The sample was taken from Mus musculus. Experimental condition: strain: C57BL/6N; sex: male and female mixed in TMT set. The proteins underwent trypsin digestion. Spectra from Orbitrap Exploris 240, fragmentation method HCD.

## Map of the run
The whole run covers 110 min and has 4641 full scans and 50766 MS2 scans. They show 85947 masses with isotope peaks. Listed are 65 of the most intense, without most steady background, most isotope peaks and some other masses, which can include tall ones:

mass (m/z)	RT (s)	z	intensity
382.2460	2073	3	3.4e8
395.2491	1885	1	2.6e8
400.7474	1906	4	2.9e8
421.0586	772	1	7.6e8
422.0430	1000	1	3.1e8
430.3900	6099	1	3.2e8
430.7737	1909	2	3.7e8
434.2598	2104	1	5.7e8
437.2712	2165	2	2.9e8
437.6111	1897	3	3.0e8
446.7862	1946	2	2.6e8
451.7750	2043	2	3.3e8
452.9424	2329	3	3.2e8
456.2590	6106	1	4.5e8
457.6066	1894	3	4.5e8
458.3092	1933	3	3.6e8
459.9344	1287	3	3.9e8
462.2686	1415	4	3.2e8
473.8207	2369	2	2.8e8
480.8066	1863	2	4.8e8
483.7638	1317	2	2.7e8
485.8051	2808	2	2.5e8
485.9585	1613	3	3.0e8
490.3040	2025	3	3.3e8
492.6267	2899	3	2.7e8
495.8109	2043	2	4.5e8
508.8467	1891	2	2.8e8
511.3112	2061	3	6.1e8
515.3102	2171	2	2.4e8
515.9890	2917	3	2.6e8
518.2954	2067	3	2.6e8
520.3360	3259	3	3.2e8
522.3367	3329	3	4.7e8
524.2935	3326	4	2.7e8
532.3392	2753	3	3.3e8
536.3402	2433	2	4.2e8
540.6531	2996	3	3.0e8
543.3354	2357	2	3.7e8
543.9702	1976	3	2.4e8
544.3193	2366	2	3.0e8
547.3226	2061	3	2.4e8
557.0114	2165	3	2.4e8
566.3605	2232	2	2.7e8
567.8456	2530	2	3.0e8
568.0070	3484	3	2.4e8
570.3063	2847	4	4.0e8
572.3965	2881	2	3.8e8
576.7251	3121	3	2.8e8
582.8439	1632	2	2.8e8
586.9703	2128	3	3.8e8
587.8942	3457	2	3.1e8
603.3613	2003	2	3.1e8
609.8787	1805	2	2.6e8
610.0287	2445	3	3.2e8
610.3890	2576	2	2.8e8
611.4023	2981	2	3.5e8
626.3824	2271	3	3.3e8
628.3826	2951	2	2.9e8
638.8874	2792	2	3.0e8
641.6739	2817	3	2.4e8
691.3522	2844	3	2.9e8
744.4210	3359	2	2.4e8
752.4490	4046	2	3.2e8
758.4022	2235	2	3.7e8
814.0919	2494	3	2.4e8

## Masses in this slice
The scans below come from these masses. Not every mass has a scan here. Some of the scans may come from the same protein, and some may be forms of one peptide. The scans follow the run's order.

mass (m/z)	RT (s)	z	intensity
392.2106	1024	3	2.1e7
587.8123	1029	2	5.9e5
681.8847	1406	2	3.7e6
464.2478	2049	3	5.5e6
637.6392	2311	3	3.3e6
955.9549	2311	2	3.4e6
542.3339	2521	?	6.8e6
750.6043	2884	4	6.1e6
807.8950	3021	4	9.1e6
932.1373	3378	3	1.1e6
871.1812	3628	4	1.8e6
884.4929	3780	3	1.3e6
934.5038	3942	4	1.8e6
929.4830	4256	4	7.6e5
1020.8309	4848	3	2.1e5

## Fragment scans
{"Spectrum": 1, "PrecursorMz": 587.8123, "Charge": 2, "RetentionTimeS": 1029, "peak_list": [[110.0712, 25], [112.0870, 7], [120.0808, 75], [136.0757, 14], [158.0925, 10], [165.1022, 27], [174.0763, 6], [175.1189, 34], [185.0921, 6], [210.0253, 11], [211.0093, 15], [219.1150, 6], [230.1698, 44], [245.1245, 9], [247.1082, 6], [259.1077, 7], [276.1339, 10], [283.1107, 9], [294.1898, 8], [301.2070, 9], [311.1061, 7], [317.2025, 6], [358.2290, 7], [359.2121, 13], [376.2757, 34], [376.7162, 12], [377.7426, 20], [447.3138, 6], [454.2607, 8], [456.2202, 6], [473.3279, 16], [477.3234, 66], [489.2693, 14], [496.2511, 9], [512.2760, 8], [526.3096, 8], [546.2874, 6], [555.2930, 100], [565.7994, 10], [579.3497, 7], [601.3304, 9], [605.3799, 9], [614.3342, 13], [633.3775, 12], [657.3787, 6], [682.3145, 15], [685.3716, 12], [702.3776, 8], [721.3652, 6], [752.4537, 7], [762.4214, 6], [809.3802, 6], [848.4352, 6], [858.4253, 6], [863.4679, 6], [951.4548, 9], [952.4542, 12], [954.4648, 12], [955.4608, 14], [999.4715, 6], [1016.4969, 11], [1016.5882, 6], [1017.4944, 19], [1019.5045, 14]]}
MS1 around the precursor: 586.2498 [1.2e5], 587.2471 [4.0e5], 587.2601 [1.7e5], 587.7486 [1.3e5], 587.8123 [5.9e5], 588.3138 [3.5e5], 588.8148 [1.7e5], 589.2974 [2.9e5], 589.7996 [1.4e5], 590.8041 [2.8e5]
ID: [+229.1629]-SHFTPNSR (secure, 99%)
Protein: Homogentisate 1,2-dioxygenase (Hgd, O09173)
Fragment matches: 175.12: y1; 721.37: y6; 858.43: y7; 317.20: b1; 454.26: b2; 601.33: b3; 702.38: b4; 158.09: y1-NH3; 245.12: y2-NH3; 456.22: y4-NH3; 110.07: imm. H; 112.09: imm. R-NH3; 120.08: imm. F; 230.17: intact tag

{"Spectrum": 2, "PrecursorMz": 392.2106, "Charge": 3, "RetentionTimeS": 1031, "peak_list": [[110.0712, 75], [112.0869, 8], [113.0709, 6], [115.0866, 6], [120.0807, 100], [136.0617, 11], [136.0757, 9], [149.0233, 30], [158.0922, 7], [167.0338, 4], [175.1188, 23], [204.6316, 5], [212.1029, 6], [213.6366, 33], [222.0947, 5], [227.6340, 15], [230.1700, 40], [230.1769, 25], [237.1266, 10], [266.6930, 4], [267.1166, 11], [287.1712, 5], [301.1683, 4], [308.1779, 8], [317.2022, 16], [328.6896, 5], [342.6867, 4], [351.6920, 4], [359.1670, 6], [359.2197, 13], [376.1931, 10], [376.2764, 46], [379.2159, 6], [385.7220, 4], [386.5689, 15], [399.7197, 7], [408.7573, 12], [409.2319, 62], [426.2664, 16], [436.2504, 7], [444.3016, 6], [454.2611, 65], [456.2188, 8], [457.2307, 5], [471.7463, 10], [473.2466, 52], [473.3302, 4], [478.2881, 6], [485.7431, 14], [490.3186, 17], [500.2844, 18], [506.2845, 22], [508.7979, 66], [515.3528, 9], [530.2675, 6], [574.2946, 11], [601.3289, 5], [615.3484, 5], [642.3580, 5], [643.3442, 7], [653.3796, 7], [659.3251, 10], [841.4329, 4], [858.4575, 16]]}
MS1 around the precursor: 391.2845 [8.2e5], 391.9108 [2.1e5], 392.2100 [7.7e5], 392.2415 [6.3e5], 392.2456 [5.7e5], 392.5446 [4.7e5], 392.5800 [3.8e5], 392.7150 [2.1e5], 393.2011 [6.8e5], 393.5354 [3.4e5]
The same neutral mass as scan 1, at another charge and at about the same time. Recurring here: scan 1's b1, b2, b3 and y1.
ID: [+229.1629]-SHFTPNSR (secure, 99%)
Protein: Homogentisate 1,2-dioxygenase (Hgd, O09173)
Fragment matches: 175.12: y1; 376.19: y3; 473.25: y4; 237.13: y4++; 574.29: y5; 317.20: b1; 454.26: b2; 227.63: b2++; 601.33: b3; 301.17: b3++; 351.69: b4++; 158.09: y1-NH3; 359.17: y3-NH3; 456.22: y4-NH3; 436.25: b2-H2O; 342.69: b4-H2O++; 426.27: a2; 212.10: internal-PN; 110.07: imm. H; 112.09: imm. R-NH3; 120.08: imm. F; 230.17: intact tag

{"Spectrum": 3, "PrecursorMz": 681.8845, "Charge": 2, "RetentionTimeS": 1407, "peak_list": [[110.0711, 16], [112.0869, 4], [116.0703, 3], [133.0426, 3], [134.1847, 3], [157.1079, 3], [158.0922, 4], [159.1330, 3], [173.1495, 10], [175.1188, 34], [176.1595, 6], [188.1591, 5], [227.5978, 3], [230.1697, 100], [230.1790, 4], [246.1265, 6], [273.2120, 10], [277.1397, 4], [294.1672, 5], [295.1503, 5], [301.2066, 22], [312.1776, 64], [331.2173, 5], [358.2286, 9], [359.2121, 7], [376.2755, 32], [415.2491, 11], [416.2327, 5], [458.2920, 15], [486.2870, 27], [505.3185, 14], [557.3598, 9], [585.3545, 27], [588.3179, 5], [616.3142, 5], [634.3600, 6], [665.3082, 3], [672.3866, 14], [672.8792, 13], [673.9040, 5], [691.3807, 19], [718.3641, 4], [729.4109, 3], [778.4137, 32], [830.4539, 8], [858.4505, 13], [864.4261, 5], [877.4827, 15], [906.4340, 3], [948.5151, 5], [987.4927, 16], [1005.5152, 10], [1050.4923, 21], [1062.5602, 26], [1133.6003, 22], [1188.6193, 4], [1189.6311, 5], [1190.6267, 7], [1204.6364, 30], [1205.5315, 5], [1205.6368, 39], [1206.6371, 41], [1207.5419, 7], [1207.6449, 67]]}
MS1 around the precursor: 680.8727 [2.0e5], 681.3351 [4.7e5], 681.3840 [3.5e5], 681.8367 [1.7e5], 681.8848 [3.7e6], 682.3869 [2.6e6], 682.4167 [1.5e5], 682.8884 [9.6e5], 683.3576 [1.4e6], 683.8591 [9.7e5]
ID: [+229.1629]-AGGAVSGEEK[+229.1629] (secure, 99%)
Protein: Acylamino-acid-releasing enzyme (Apeh, Q8R146)
Fragment matches: 376.28: y1; 505.32: y2; 634.36: y3; 691.38: y4; 778.41: y5; 877.48: y6; 948.52: y7; 1062.56: y9; 301.21: b1; 358.23: b2; 415.25: b3; 486.29: b4; 585.35: b5; 672.39: b6; 729.41: b7; 858.45: b8; 987.49: b9; 273.21: a1; 458.29: a4; 557.36: a5; 830.45: a8; 672.88: precursor-H2O++; 230.17: intact tag

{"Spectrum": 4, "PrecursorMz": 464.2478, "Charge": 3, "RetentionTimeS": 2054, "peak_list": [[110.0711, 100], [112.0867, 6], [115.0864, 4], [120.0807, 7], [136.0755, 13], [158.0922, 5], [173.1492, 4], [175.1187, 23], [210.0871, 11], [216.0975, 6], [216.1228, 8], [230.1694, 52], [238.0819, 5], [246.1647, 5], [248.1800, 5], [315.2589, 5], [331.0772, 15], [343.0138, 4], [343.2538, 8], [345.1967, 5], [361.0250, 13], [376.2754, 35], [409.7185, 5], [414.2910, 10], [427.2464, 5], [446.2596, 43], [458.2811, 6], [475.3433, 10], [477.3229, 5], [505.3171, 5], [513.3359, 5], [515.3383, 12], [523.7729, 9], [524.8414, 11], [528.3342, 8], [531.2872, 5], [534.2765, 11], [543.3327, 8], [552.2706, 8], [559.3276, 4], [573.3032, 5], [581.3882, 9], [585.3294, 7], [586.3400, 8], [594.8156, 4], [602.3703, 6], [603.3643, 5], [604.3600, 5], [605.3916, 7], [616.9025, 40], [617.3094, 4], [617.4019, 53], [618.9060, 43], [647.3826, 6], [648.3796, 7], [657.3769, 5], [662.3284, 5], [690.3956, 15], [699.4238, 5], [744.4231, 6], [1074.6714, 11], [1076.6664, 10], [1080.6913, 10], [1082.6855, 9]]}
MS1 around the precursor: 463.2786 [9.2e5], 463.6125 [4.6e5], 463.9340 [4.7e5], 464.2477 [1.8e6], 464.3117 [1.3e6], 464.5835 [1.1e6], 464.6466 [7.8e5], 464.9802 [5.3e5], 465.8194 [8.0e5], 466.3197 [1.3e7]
ID: [+229.1629]-DLDRMENIR (probable, 90%)
Protein: Acylamino-acid-releasing enzyme (Apeh, Q8R146)
Fragment matches: 175.12: y1; 531.29: y4; 662.33: y5; 409.72: y6++; 523.77: y8++; 345.20: b1; 458.28: b2; 573.30: b3; 552.27: b7++; 158.09: y1-NH3; 112.09: imm. R-NH3; 230.17: intact tag

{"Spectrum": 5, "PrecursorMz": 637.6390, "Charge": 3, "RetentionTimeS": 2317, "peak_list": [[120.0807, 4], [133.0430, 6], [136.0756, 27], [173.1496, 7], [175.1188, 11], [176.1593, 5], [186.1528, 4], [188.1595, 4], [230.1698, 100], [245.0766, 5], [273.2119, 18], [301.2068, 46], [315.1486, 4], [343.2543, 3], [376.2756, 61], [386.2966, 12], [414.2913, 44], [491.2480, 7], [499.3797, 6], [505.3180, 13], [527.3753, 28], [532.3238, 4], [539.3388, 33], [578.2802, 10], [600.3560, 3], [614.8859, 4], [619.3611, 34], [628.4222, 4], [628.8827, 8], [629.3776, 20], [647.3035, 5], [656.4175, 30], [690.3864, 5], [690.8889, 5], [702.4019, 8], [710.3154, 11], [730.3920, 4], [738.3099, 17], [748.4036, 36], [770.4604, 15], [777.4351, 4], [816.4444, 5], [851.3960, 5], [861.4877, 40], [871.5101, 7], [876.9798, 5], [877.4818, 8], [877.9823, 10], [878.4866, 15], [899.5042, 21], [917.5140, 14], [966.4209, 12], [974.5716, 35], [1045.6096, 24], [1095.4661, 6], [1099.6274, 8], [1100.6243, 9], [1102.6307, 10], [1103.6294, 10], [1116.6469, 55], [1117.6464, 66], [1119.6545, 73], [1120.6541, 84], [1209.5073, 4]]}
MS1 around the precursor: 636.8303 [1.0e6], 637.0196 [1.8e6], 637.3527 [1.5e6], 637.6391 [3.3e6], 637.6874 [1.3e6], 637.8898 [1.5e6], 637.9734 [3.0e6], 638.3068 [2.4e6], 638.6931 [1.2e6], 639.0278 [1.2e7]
ID: [+229.1629]-TC[+57.0215]SC[+57.0215]LDENYYK[+229.1629] (secure, 99%)
Protein: Homogentisate 1,2-dioxygenase (Hgd, O09173)
Fragment matches: 376.28: y1; 539.34: y2; 702.40: y3; 816.44: y4; 491.25: b2; 578.28: b3; 738.31: b4; 851.40: b5; 966.42: b6; 1095.47: b7; 1209.51: b8; 710.32: a4; 133.04: imm. C(cam); 136.08: imm. Y; 230.17: intact tag

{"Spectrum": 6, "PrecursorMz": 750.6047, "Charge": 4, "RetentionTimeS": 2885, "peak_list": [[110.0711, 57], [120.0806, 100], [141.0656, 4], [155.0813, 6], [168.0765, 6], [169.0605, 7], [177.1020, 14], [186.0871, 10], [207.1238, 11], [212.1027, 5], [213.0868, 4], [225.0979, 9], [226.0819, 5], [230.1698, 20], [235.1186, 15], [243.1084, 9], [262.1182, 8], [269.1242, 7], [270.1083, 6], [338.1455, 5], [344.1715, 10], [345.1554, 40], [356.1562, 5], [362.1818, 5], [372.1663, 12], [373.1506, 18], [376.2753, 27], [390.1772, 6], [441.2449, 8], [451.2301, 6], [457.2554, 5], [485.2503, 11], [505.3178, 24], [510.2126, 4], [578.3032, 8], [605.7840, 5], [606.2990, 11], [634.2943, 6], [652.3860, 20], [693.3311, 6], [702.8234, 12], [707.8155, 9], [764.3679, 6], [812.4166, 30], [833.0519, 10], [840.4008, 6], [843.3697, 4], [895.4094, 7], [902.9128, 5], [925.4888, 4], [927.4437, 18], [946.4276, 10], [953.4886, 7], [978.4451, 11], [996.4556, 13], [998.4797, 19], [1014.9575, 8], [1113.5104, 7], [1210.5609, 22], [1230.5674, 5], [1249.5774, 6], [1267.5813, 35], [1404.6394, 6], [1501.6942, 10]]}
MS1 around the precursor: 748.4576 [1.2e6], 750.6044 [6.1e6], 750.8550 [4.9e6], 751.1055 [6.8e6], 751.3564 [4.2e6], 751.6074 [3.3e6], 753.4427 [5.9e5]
ID: QGGFLPGGGSLHSAMTPHGPDADC[+57.0215]FEK[+229.1629] (secure, 99%)
Protein: Homogentisate 1,2-dioxygenase (Hgd, O09173)
Fragment matches: 376.28: y1; 505.32: y2; 652.39: y3; 812.42: y4; 927.44: y5; 998.48: y6; 1113.51: y7; 1210.56: y8; 605.78: y8++; 1267.58: y9; 634.29: y9++; 1404.64: y10; 702.82: y10++; 1501.69: y11; 902.91: y14++; 946.43: y15++; 1014.96: y16++; 833.05: y22+++; 186.09: b2; 243.11: b3; 390.18: b4; 168.08: b2-H2O; 169.06: b2-NH3; 225.10: b3-H2O; 226.08: b3-NH3; 372.17: b4-H2O; 373.15: b4-NH3; 485.25: b5-H2O; 840.40: b10-H2O; 953.49: b11-H2O; 362.18: a4; 155.08: internal-PG; 207.12: internal-PH-CO; 212.10: internal-PGG; 213.09: internal-PD; 235.12: internal-PH; 262.12: internal-GGF; 269.12: internal-PGGG; 270.11: internal-GPD; 356.16: internal-PGGGS; 110.07: imm. H; 120.08: imm. F; 230.17: intact tag

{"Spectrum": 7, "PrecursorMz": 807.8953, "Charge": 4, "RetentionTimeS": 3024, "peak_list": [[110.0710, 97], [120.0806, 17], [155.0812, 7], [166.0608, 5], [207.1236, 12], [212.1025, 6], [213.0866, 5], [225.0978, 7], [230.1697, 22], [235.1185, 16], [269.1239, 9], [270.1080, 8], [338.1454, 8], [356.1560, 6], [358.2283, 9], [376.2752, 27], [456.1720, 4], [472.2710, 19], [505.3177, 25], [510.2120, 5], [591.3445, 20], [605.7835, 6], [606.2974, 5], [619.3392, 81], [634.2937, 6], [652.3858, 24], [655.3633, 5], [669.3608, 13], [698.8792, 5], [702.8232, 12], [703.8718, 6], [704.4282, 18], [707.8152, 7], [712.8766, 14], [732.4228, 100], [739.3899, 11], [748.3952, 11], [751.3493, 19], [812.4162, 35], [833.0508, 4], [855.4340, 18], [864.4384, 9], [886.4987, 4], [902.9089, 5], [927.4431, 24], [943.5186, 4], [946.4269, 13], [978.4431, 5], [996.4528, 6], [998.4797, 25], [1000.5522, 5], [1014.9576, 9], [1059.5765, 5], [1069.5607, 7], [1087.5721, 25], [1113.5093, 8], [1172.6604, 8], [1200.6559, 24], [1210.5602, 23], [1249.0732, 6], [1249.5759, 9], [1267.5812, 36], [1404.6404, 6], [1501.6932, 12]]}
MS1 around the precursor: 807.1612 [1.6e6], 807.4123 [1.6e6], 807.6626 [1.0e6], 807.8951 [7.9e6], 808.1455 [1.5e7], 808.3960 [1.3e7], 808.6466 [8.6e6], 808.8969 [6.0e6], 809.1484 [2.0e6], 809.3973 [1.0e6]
Compared with scan 6, this peptide measures about 229.16 Da heavier. The peaks in common include that scan's y9++, y10, y10++, y11, y14++, y15++, y16++ and y22+++. Shifted by that mass: scan 6's b3 to 472.27, b4 to 619.34.
ID: [+229.1629]-QGGFLPGGGSLHSAMTPHGPDADC[+57.0215]FEK[+229.1629] (secure, 99%)
Protein: Homogentisate 1,2-dioxygenase (Hgd, O09173)
Fragment matches: 376.28: y1; 505.32: y2; 652.39: y3; 812.42: y4; 927.44: y5; 998.48: y6; 1113.51: y7; 1210.56: y8; 605.78: y8++; 1267.58: y9; 634.29: y9++; 1404.64: y10; 702.82: y10++; 1501.69: y11; 751.35: y11++; 902.91: y14++; 946.43: y15++; 1014.96: y16++; 1249.07: y22++; 833.05: y22+++; 358.23: b1; 472.27: b3; 619.34: b4; 732.42: b5; 886.50: b7; 943.52: b8; 1087.57: b10; 1200.66: b11; 669.36: b12++; 712.88: b13++; 748.40: b14++; 864.44: b16++; 1249.58: y9-H2O; 1069.56: b10-H2O; 703.87: b13-H2O++; 739.39: b14-H2O++; 855.43: b16-H2O++; 591.34: a4; 704.43: a5; 1059.58: a10; 1172.66: a11; 155.08: internal-PG; 207.12: internal-PH-CO; 212.10: internal-PGG; 213.09: internal-PD; 225.10: internal-HS; 235.12: internal-PH; 269.12: internal-PGGG; 270.11: internal-GPD; 356.16: internal-PGGGS; 110.07: imm. H; 120.08: imm. F; 230.17: intact tag

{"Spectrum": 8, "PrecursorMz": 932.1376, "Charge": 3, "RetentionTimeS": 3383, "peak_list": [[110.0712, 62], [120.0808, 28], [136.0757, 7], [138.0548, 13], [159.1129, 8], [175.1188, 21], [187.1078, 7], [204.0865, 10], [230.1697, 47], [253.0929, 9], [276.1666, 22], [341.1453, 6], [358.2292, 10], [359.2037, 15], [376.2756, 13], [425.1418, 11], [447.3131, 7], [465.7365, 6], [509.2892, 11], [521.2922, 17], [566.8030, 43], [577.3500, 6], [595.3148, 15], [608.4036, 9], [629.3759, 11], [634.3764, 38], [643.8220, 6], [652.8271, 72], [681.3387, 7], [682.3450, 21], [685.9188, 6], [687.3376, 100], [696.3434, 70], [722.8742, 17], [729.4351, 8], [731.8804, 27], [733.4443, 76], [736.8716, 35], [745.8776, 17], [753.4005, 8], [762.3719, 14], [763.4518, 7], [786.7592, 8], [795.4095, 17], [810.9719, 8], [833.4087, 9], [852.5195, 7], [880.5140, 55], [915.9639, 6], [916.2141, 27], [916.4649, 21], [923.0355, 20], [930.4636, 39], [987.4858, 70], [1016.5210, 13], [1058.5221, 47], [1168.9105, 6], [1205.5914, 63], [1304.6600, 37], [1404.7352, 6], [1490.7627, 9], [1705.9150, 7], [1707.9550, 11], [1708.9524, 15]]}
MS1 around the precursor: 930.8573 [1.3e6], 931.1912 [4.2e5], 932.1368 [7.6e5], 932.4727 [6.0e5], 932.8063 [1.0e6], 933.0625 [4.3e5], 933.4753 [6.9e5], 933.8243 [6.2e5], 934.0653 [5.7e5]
ID: [+229.1629]-QYLVFHDGDSVVFAGPAGNSVETR (secure, 99%)
Protein: Acylamino-acid-releasing enzyme (Apeh, Q8R146)
Fragment matches: 175.12: y1; 276.17: y2; 762.37: y7; 833.41: y8; 930.46: y9; 465.74: y9++; 987.49: y10; 1058.52: y11; 1205.59: y12; 358.23: b1; 521.29: b2; 634.38: b3; 733.44: b4; 880.51: b5; 509.29: b6++; 566.80: b7++; 595.31: b8++; 652.83: b9++; 696.34: b10++; 745.88: b11++; 795.41: b12++; 687.34: y6-H2O; 643.82: b9-H2O++; 736.87: b11-H2O++; 852.52: a5; 159.11: internal-SV-CO; 187.11: internal-SV; 253.09: internal-HD; 425.14: internal-HDGD; 110.07: imm. H; 120.08: imm. F; 136.08: imm. Y; 230.17: intact tag

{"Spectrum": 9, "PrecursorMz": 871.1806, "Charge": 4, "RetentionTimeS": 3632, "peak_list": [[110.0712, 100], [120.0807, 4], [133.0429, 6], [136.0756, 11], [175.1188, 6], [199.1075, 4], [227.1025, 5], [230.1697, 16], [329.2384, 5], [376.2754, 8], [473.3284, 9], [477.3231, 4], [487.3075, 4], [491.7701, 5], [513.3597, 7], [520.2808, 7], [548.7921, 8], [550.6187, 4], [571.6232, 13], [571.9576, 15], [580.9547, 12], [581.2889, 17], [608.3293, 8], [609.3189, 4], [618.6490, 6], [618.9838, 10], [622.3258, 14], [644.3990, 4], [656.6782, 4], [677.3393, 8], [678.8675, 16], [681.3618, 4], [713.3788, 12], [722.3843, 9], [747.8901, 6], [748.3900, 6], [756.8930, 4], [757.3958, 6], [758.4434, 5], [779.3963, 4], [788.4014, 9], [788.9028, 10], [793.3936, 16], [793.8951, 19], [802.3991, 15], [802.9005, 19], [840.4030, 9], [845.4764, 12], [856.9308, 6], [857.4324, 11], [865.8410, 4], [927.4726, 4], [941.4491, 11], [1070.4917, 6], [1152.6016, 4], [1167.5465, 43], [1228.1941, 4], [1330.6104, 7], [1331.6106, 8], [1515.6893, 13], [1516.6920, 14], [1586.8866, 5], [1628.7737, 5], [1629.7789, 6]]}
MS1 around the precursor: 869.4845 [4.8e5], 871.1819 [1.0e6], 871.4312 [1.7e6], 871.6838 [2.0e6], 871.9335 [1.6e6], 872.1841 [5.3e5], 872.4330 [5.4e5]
ID: [+229.1629]-VALMGGSHGGFLSC[+57.0215]HLIGQYPETYSAC[+57.0215]IAR (secure, 99%)
Protein: Acylamino-acid-releasing enzyme (Apeh, Q8R146)
Fragment matches: 175.12: y1; 677.34: y6; 840.40: y7; 941.45: y8; 1070.49: y9; 1167.55: y10; 1330.61: y11; 1515.69: y13; 1628.77: y14; 329.24: b1; 513.36: b3; 644.40: b4; 758.44: b6; 845.48: b7; 491.77: b8++; 520.28: b9++; 548.79: b10++; 622.33: b11++; 678.87: b12++; 722.38: b13++; 802.40: b14++; 580.95: b15+++; 927.47: b16++; 618.65: b16+++; 713.38: b13-H2O++; 793.39: b14-H2O++; 199.11: internal-PE-CO; 227.10: internal-PE; 110.07: imm. H; 120.08: imm. F; 133.04: imm. C(cam); 136.08: imm. Y; 230.17: intact tag; 581.29: b15+++ 13C; 618.98: b16+++ 13C; 793.90: b14-H2O++ 13C; 802.90: b14++ 13C; 1331.61: y11 13C; 1516.69: y13 13C; 1629.78: y14 13C

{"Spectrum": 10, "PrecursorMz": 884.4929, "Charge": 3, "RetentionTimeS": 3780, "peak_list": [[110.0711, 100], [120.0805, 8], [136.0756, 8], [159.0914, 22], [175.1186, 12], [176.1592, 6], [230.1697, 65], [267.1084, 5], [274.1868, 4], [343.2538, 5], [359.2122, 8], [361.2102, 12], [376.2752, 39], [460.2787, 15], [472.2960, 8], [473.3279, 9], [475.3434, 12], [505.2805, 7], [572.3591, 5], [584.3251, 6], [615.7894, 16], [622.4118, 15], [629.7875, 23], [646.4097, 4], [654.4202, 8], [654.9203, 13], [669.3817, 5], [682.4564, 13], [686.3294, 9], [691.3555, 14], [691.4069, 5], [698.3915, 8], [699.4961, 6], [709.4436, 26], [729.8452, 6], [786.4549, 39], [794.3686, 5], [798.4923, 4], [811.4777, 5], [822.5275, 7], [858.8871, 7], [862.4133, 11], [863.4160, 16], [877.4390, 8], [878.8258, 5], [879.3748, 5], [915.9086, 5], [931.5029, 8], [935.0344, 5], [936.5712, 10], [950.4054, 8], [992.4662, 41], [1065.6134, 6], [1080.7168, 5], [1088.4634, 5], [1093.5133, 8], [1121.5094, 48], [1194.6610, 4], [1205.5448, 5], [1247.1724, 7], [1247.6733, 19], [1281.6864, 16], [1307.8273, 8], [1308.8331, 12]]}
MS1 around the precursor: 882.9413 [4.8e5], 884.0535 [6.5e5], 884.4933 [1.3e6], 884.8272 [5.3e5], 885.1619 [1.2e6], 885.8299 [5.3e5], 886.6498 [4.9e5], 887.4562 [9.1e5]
ID: [+229.1629]-AGGAVSGEEK[+229.1629]QFLEVWEK[+229.1629] (uncertain, 60%)
Protein: Acylamino-acid-releasing enzyme (Apeh, Q8R146), if the peptide is right
Fragment matches: 376.28: y1; 691.41: y3; 931.50: b14++; 878.83: precursor-NH3+++; 120.08: imm. F; 159.09: imm. W; 230.17: intact tag

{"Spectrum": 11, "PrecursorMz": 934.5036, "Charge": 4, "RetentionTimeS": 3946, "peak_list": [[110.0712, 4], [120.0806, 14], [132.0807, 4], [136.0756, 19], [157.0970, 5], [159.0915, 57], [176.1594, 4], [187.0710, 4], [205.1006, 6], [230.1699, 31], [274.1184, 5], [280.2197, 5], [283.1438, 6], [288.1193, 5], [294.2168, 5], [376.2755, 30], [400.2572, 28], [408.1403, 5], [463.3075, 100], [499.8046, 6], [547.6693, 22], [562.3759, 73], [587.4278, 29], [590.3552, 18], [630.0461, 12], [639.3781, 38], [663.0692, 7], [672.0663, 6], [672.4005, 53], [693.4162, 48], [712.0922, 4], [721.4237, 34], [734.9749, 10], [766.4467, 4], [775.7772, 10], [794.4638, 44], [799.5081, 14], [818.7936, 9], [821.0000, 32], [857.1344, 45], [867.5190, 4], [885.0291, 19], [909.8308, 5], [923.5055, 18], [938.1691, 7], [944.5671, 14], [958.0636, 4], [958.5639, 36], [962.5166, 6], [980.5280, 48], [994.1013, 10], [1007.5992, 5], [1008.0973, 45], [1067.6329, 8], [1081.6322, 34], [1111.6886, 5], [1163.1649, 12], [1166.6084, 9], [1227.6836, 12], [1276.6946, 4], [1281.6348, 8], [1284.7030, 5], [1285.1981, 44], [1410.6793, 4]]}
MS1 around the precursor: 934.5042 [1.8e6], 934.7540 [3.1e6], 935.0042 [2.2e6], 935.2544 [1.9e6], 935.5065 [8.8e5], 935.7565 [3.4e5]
ID: [+229.1629]-K[+229.1629]PDQAIK[+229.1629]GDQFVFYEDWGETMVSK[+229.1629] (secure, 99%)
Protein: Acylamino-acid-releasing enzyme (Apeh, Q8R146)
Fragment matches: 376.28: y1; 463.31: y2; 562.38: y3; 693.42: y4; 794.46: y5; 923.51: y6; 980.53: y7; 1166.61: y8; 1281.63: y9; 1410.68: y10; 587.43: b1; 294.22: b1++; 799.51: b3; 400.26: b3++; 499.80: b5++; 1111.69: b6; 734.97: b7++; 821.00: b9++; 547.67: b9+++; 885.03: b10++; 590.36: b10+++; 958.56: b11++; 639.38: b11+++; 1008.10: b12++; 672.40: b12+++; 1081.63: b13++; 721.42: b13+++; 1163.16: b14++; 775.78: b14+++; 1227.68: b15++; 818.79: b15+++; 1285.20: b16++; 857.13: b16+++; 938.17: b18+++; 962.52: y7-H2O; 1276.69: b16-NH3++; 187.07: internal-GE; 288.12: internal-GET; 408.14: internal-YED; 120.08: imm. F; 136.08: imm. Y; 159.09: imm. W; 230.17: intact tag

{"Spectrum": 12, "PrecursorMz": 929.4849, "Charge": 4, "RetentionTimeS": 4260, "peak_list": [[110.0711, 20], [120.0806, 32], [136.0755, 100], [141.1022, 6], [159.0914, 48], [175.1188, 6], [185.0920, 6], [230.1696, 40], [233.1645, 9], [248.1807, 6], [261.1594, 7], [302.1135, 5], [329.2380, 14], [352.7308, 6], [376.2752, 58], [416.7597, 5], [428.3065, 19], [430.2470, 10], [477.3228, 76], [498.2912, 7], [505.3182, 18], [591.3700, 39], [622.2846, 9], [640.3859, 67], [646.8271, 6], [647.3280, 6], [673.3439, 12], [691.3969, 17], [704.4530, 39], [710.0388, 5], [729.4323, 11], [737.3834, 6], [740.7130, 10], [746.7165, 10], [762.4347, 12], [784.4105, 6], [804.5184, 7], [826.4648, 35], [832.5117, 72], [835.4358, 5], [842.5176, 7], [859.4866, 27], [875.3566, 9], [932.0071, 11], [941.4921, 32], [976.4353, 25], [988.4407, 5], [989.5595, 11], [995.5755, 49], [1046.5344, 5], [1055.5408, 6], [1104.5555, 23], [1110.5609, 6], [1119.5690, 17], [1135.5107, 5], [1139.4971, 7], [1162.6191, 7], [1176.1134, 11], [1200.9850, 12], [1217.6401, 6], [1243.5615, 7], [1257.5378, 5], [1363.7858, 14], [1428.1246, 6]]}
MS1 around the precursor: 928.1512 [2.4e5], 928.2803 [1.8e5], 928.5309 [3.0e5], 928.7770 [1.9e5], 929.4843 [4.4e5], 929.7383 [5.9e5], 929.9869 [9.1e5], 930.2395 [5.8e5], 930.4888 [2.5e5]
ID: [+229.1629]-VVYLQYPSLAPHHQC[+57.0215]SQLFLYDWYTK[+229.1629] (secure, 99%)
Protein: Acylamino-acid-releasing enzyme (Apeh, Q8R146)
Fragment matches: 376.28: y1; 477.32: y2; 640.39: y3; 826.46: y4; 941.49: y5; 1104.56: y6; 1217.64: y7; 329.24: b1; 428.31: b2; 591.37: b3; 704.45: b4; 832.51: b5; 995.58: b6; 1363.79: b10; 932.01: b14++; 1055.54: b16++; 1119.57: b17++; 746.72: b17+++; 1176.11: b18++; 784.41: b18+++; 1046.53: b16-H2O++; 1110.56: b17-H2O++; 804.52: a5; 185.09: internal-PS; 233.16: internal-LF-CO; 261.16: internal-LF; 302.11: internal-DW; 110.07: imm. H; 120.08: imm. F; 136.08: imm. Y; 159.09: imm. W; 230.17: intact tag

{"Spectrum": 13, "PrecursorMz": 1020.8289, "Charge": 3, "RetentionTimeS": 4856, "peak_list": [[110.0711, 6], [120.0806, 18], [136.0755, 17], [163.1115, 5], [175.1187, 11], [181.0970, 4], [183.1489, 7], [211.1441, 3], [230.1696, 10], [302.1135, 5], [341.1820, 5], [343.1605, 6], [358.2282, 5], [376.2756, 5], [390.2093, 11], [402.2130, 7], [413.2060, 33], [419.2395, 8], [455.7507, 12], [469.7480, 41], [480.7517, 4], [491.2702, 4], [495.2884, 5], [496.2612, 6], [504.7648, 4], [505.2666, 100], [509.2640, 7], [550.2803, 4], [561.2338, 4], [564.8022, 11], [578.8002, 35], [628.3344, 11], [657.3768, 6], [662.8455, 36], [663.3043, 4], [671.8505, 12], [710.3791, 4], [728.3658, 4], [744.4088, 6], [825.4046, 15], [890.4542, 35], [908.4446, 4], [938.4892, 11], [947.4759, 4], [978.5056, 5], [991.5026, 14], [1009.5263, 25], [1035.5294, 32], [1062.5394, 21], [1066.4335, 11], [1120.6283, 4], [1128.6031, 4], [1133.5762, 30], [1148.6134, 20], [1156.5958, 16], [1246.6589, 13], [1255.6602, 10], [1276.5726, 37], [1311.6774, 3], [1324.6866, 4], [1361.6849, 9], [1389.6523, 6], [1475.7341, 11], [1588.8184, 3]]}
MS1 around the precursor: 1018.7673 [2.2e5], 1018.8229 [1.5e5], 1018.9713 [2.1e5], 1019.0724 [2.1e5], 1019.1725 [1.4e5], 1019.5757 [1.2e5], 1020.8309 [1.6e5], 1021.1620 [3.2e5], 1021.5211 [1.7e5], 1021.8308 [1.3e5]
ID: [+229.1629]-QLGESFSGIYC[+57.0215]SLLPLGC[+57.0215]WSADSQR (secure, 99%)
Protein: Acylamino-acid-releasing enzyme (Apeh, Q8R146)
Fragment matches: 175.12: y1; 390.21: y3; 663.30: y6; 1066.43: y9; 1276.57: y11; 1389.65: y12; 358.23: b1; 657.38: b4; 744.41: b5; 978.51: b7; 1035.53: b8; 1148.61: b9; 1311.68: b10; 120.08: imm. F; 136.08: imm. Y; 230.17: intact tag

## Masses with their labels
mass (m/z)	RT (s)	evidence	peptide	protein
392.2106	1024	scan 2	[+229.1629]-SHFTPNSR	Hgd
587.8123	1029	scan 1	[+229.1629]-SHFTPNSR	Hgd
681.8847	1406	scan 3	[+229.1629]-AGGAVSGEEK[+229.1629]	Apeh
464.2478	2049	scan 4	[+229.1629]-DLDRMENIR	Apeh
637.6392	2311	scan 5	[+229.1629]-TC[+57.0215]SC[+57.0215]LDENYYK[+229.1629]	Hgd
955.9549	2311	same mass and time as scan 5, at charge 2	[+229.1629]-TC[+57.0215]SC[+57.0215]LDENYYK[+229.1629]	Hgd
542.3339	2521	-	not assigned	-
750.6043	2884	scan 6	QGGFLPGGGSLHSAMTPHGPDADC[+57.0215]FEK[+229.1629]	Hgd
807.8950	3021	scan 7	[+229.1629]-QGGFLPGGGSLHSAMTPHGPDADC[+57.0215]FEK[+229.1629]	Hgd
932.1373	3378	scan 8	[+229.1629]-QYLVFHDGDSVVFAGPAGNSVETR	Apeh
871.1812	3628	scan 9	[+229.1629]-VALMGGSHGGFLSC[+57.0215]HLIGQYPETYSAC[+57.0215]IAR	Apeh
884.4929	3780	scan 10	[+229.1629]-AGGAVSGEEK[+229.1629]QFLEVWEK[+229.1629] (uncertain)	Apeh, if the peptide is right
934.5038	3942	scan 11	[+229.1629]-K[+229.1629]PDQAIK[+229.1629]GDQFVFYEDWGETMVSK[+229.1629]	Apeh
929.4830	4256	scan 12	[+229.1629]-VVYLQYPSLAPHHQC[+57.0215]SQLFLYDWYTK[+229.1629]	Apeh
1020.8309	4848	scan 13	[+229.1629]-QLGESFSGIYC[+57.0215]SLLPLGC[+57.0215]WSADSQR	Apeh

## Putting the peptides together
- Scans 1, 2, 5, 6 and 7: 3 peptides of Homogentisate 1,2-dioxygenase (Hgd, O09173). These scans cover residues 354-380, 415-425 and 432-439 of its 445 residues.
- Scans 3, 4, 8, 9, 11, 12 and 13: 7 peptides of Acylamino-acid-releasing enzyme (Apeh, Q8R146). These scans cover residues 54-62, 66-89, 109-118, 196-219, 314-339, 351-375 and 581-610 of its 732 residues. Scan 10 may belong here too.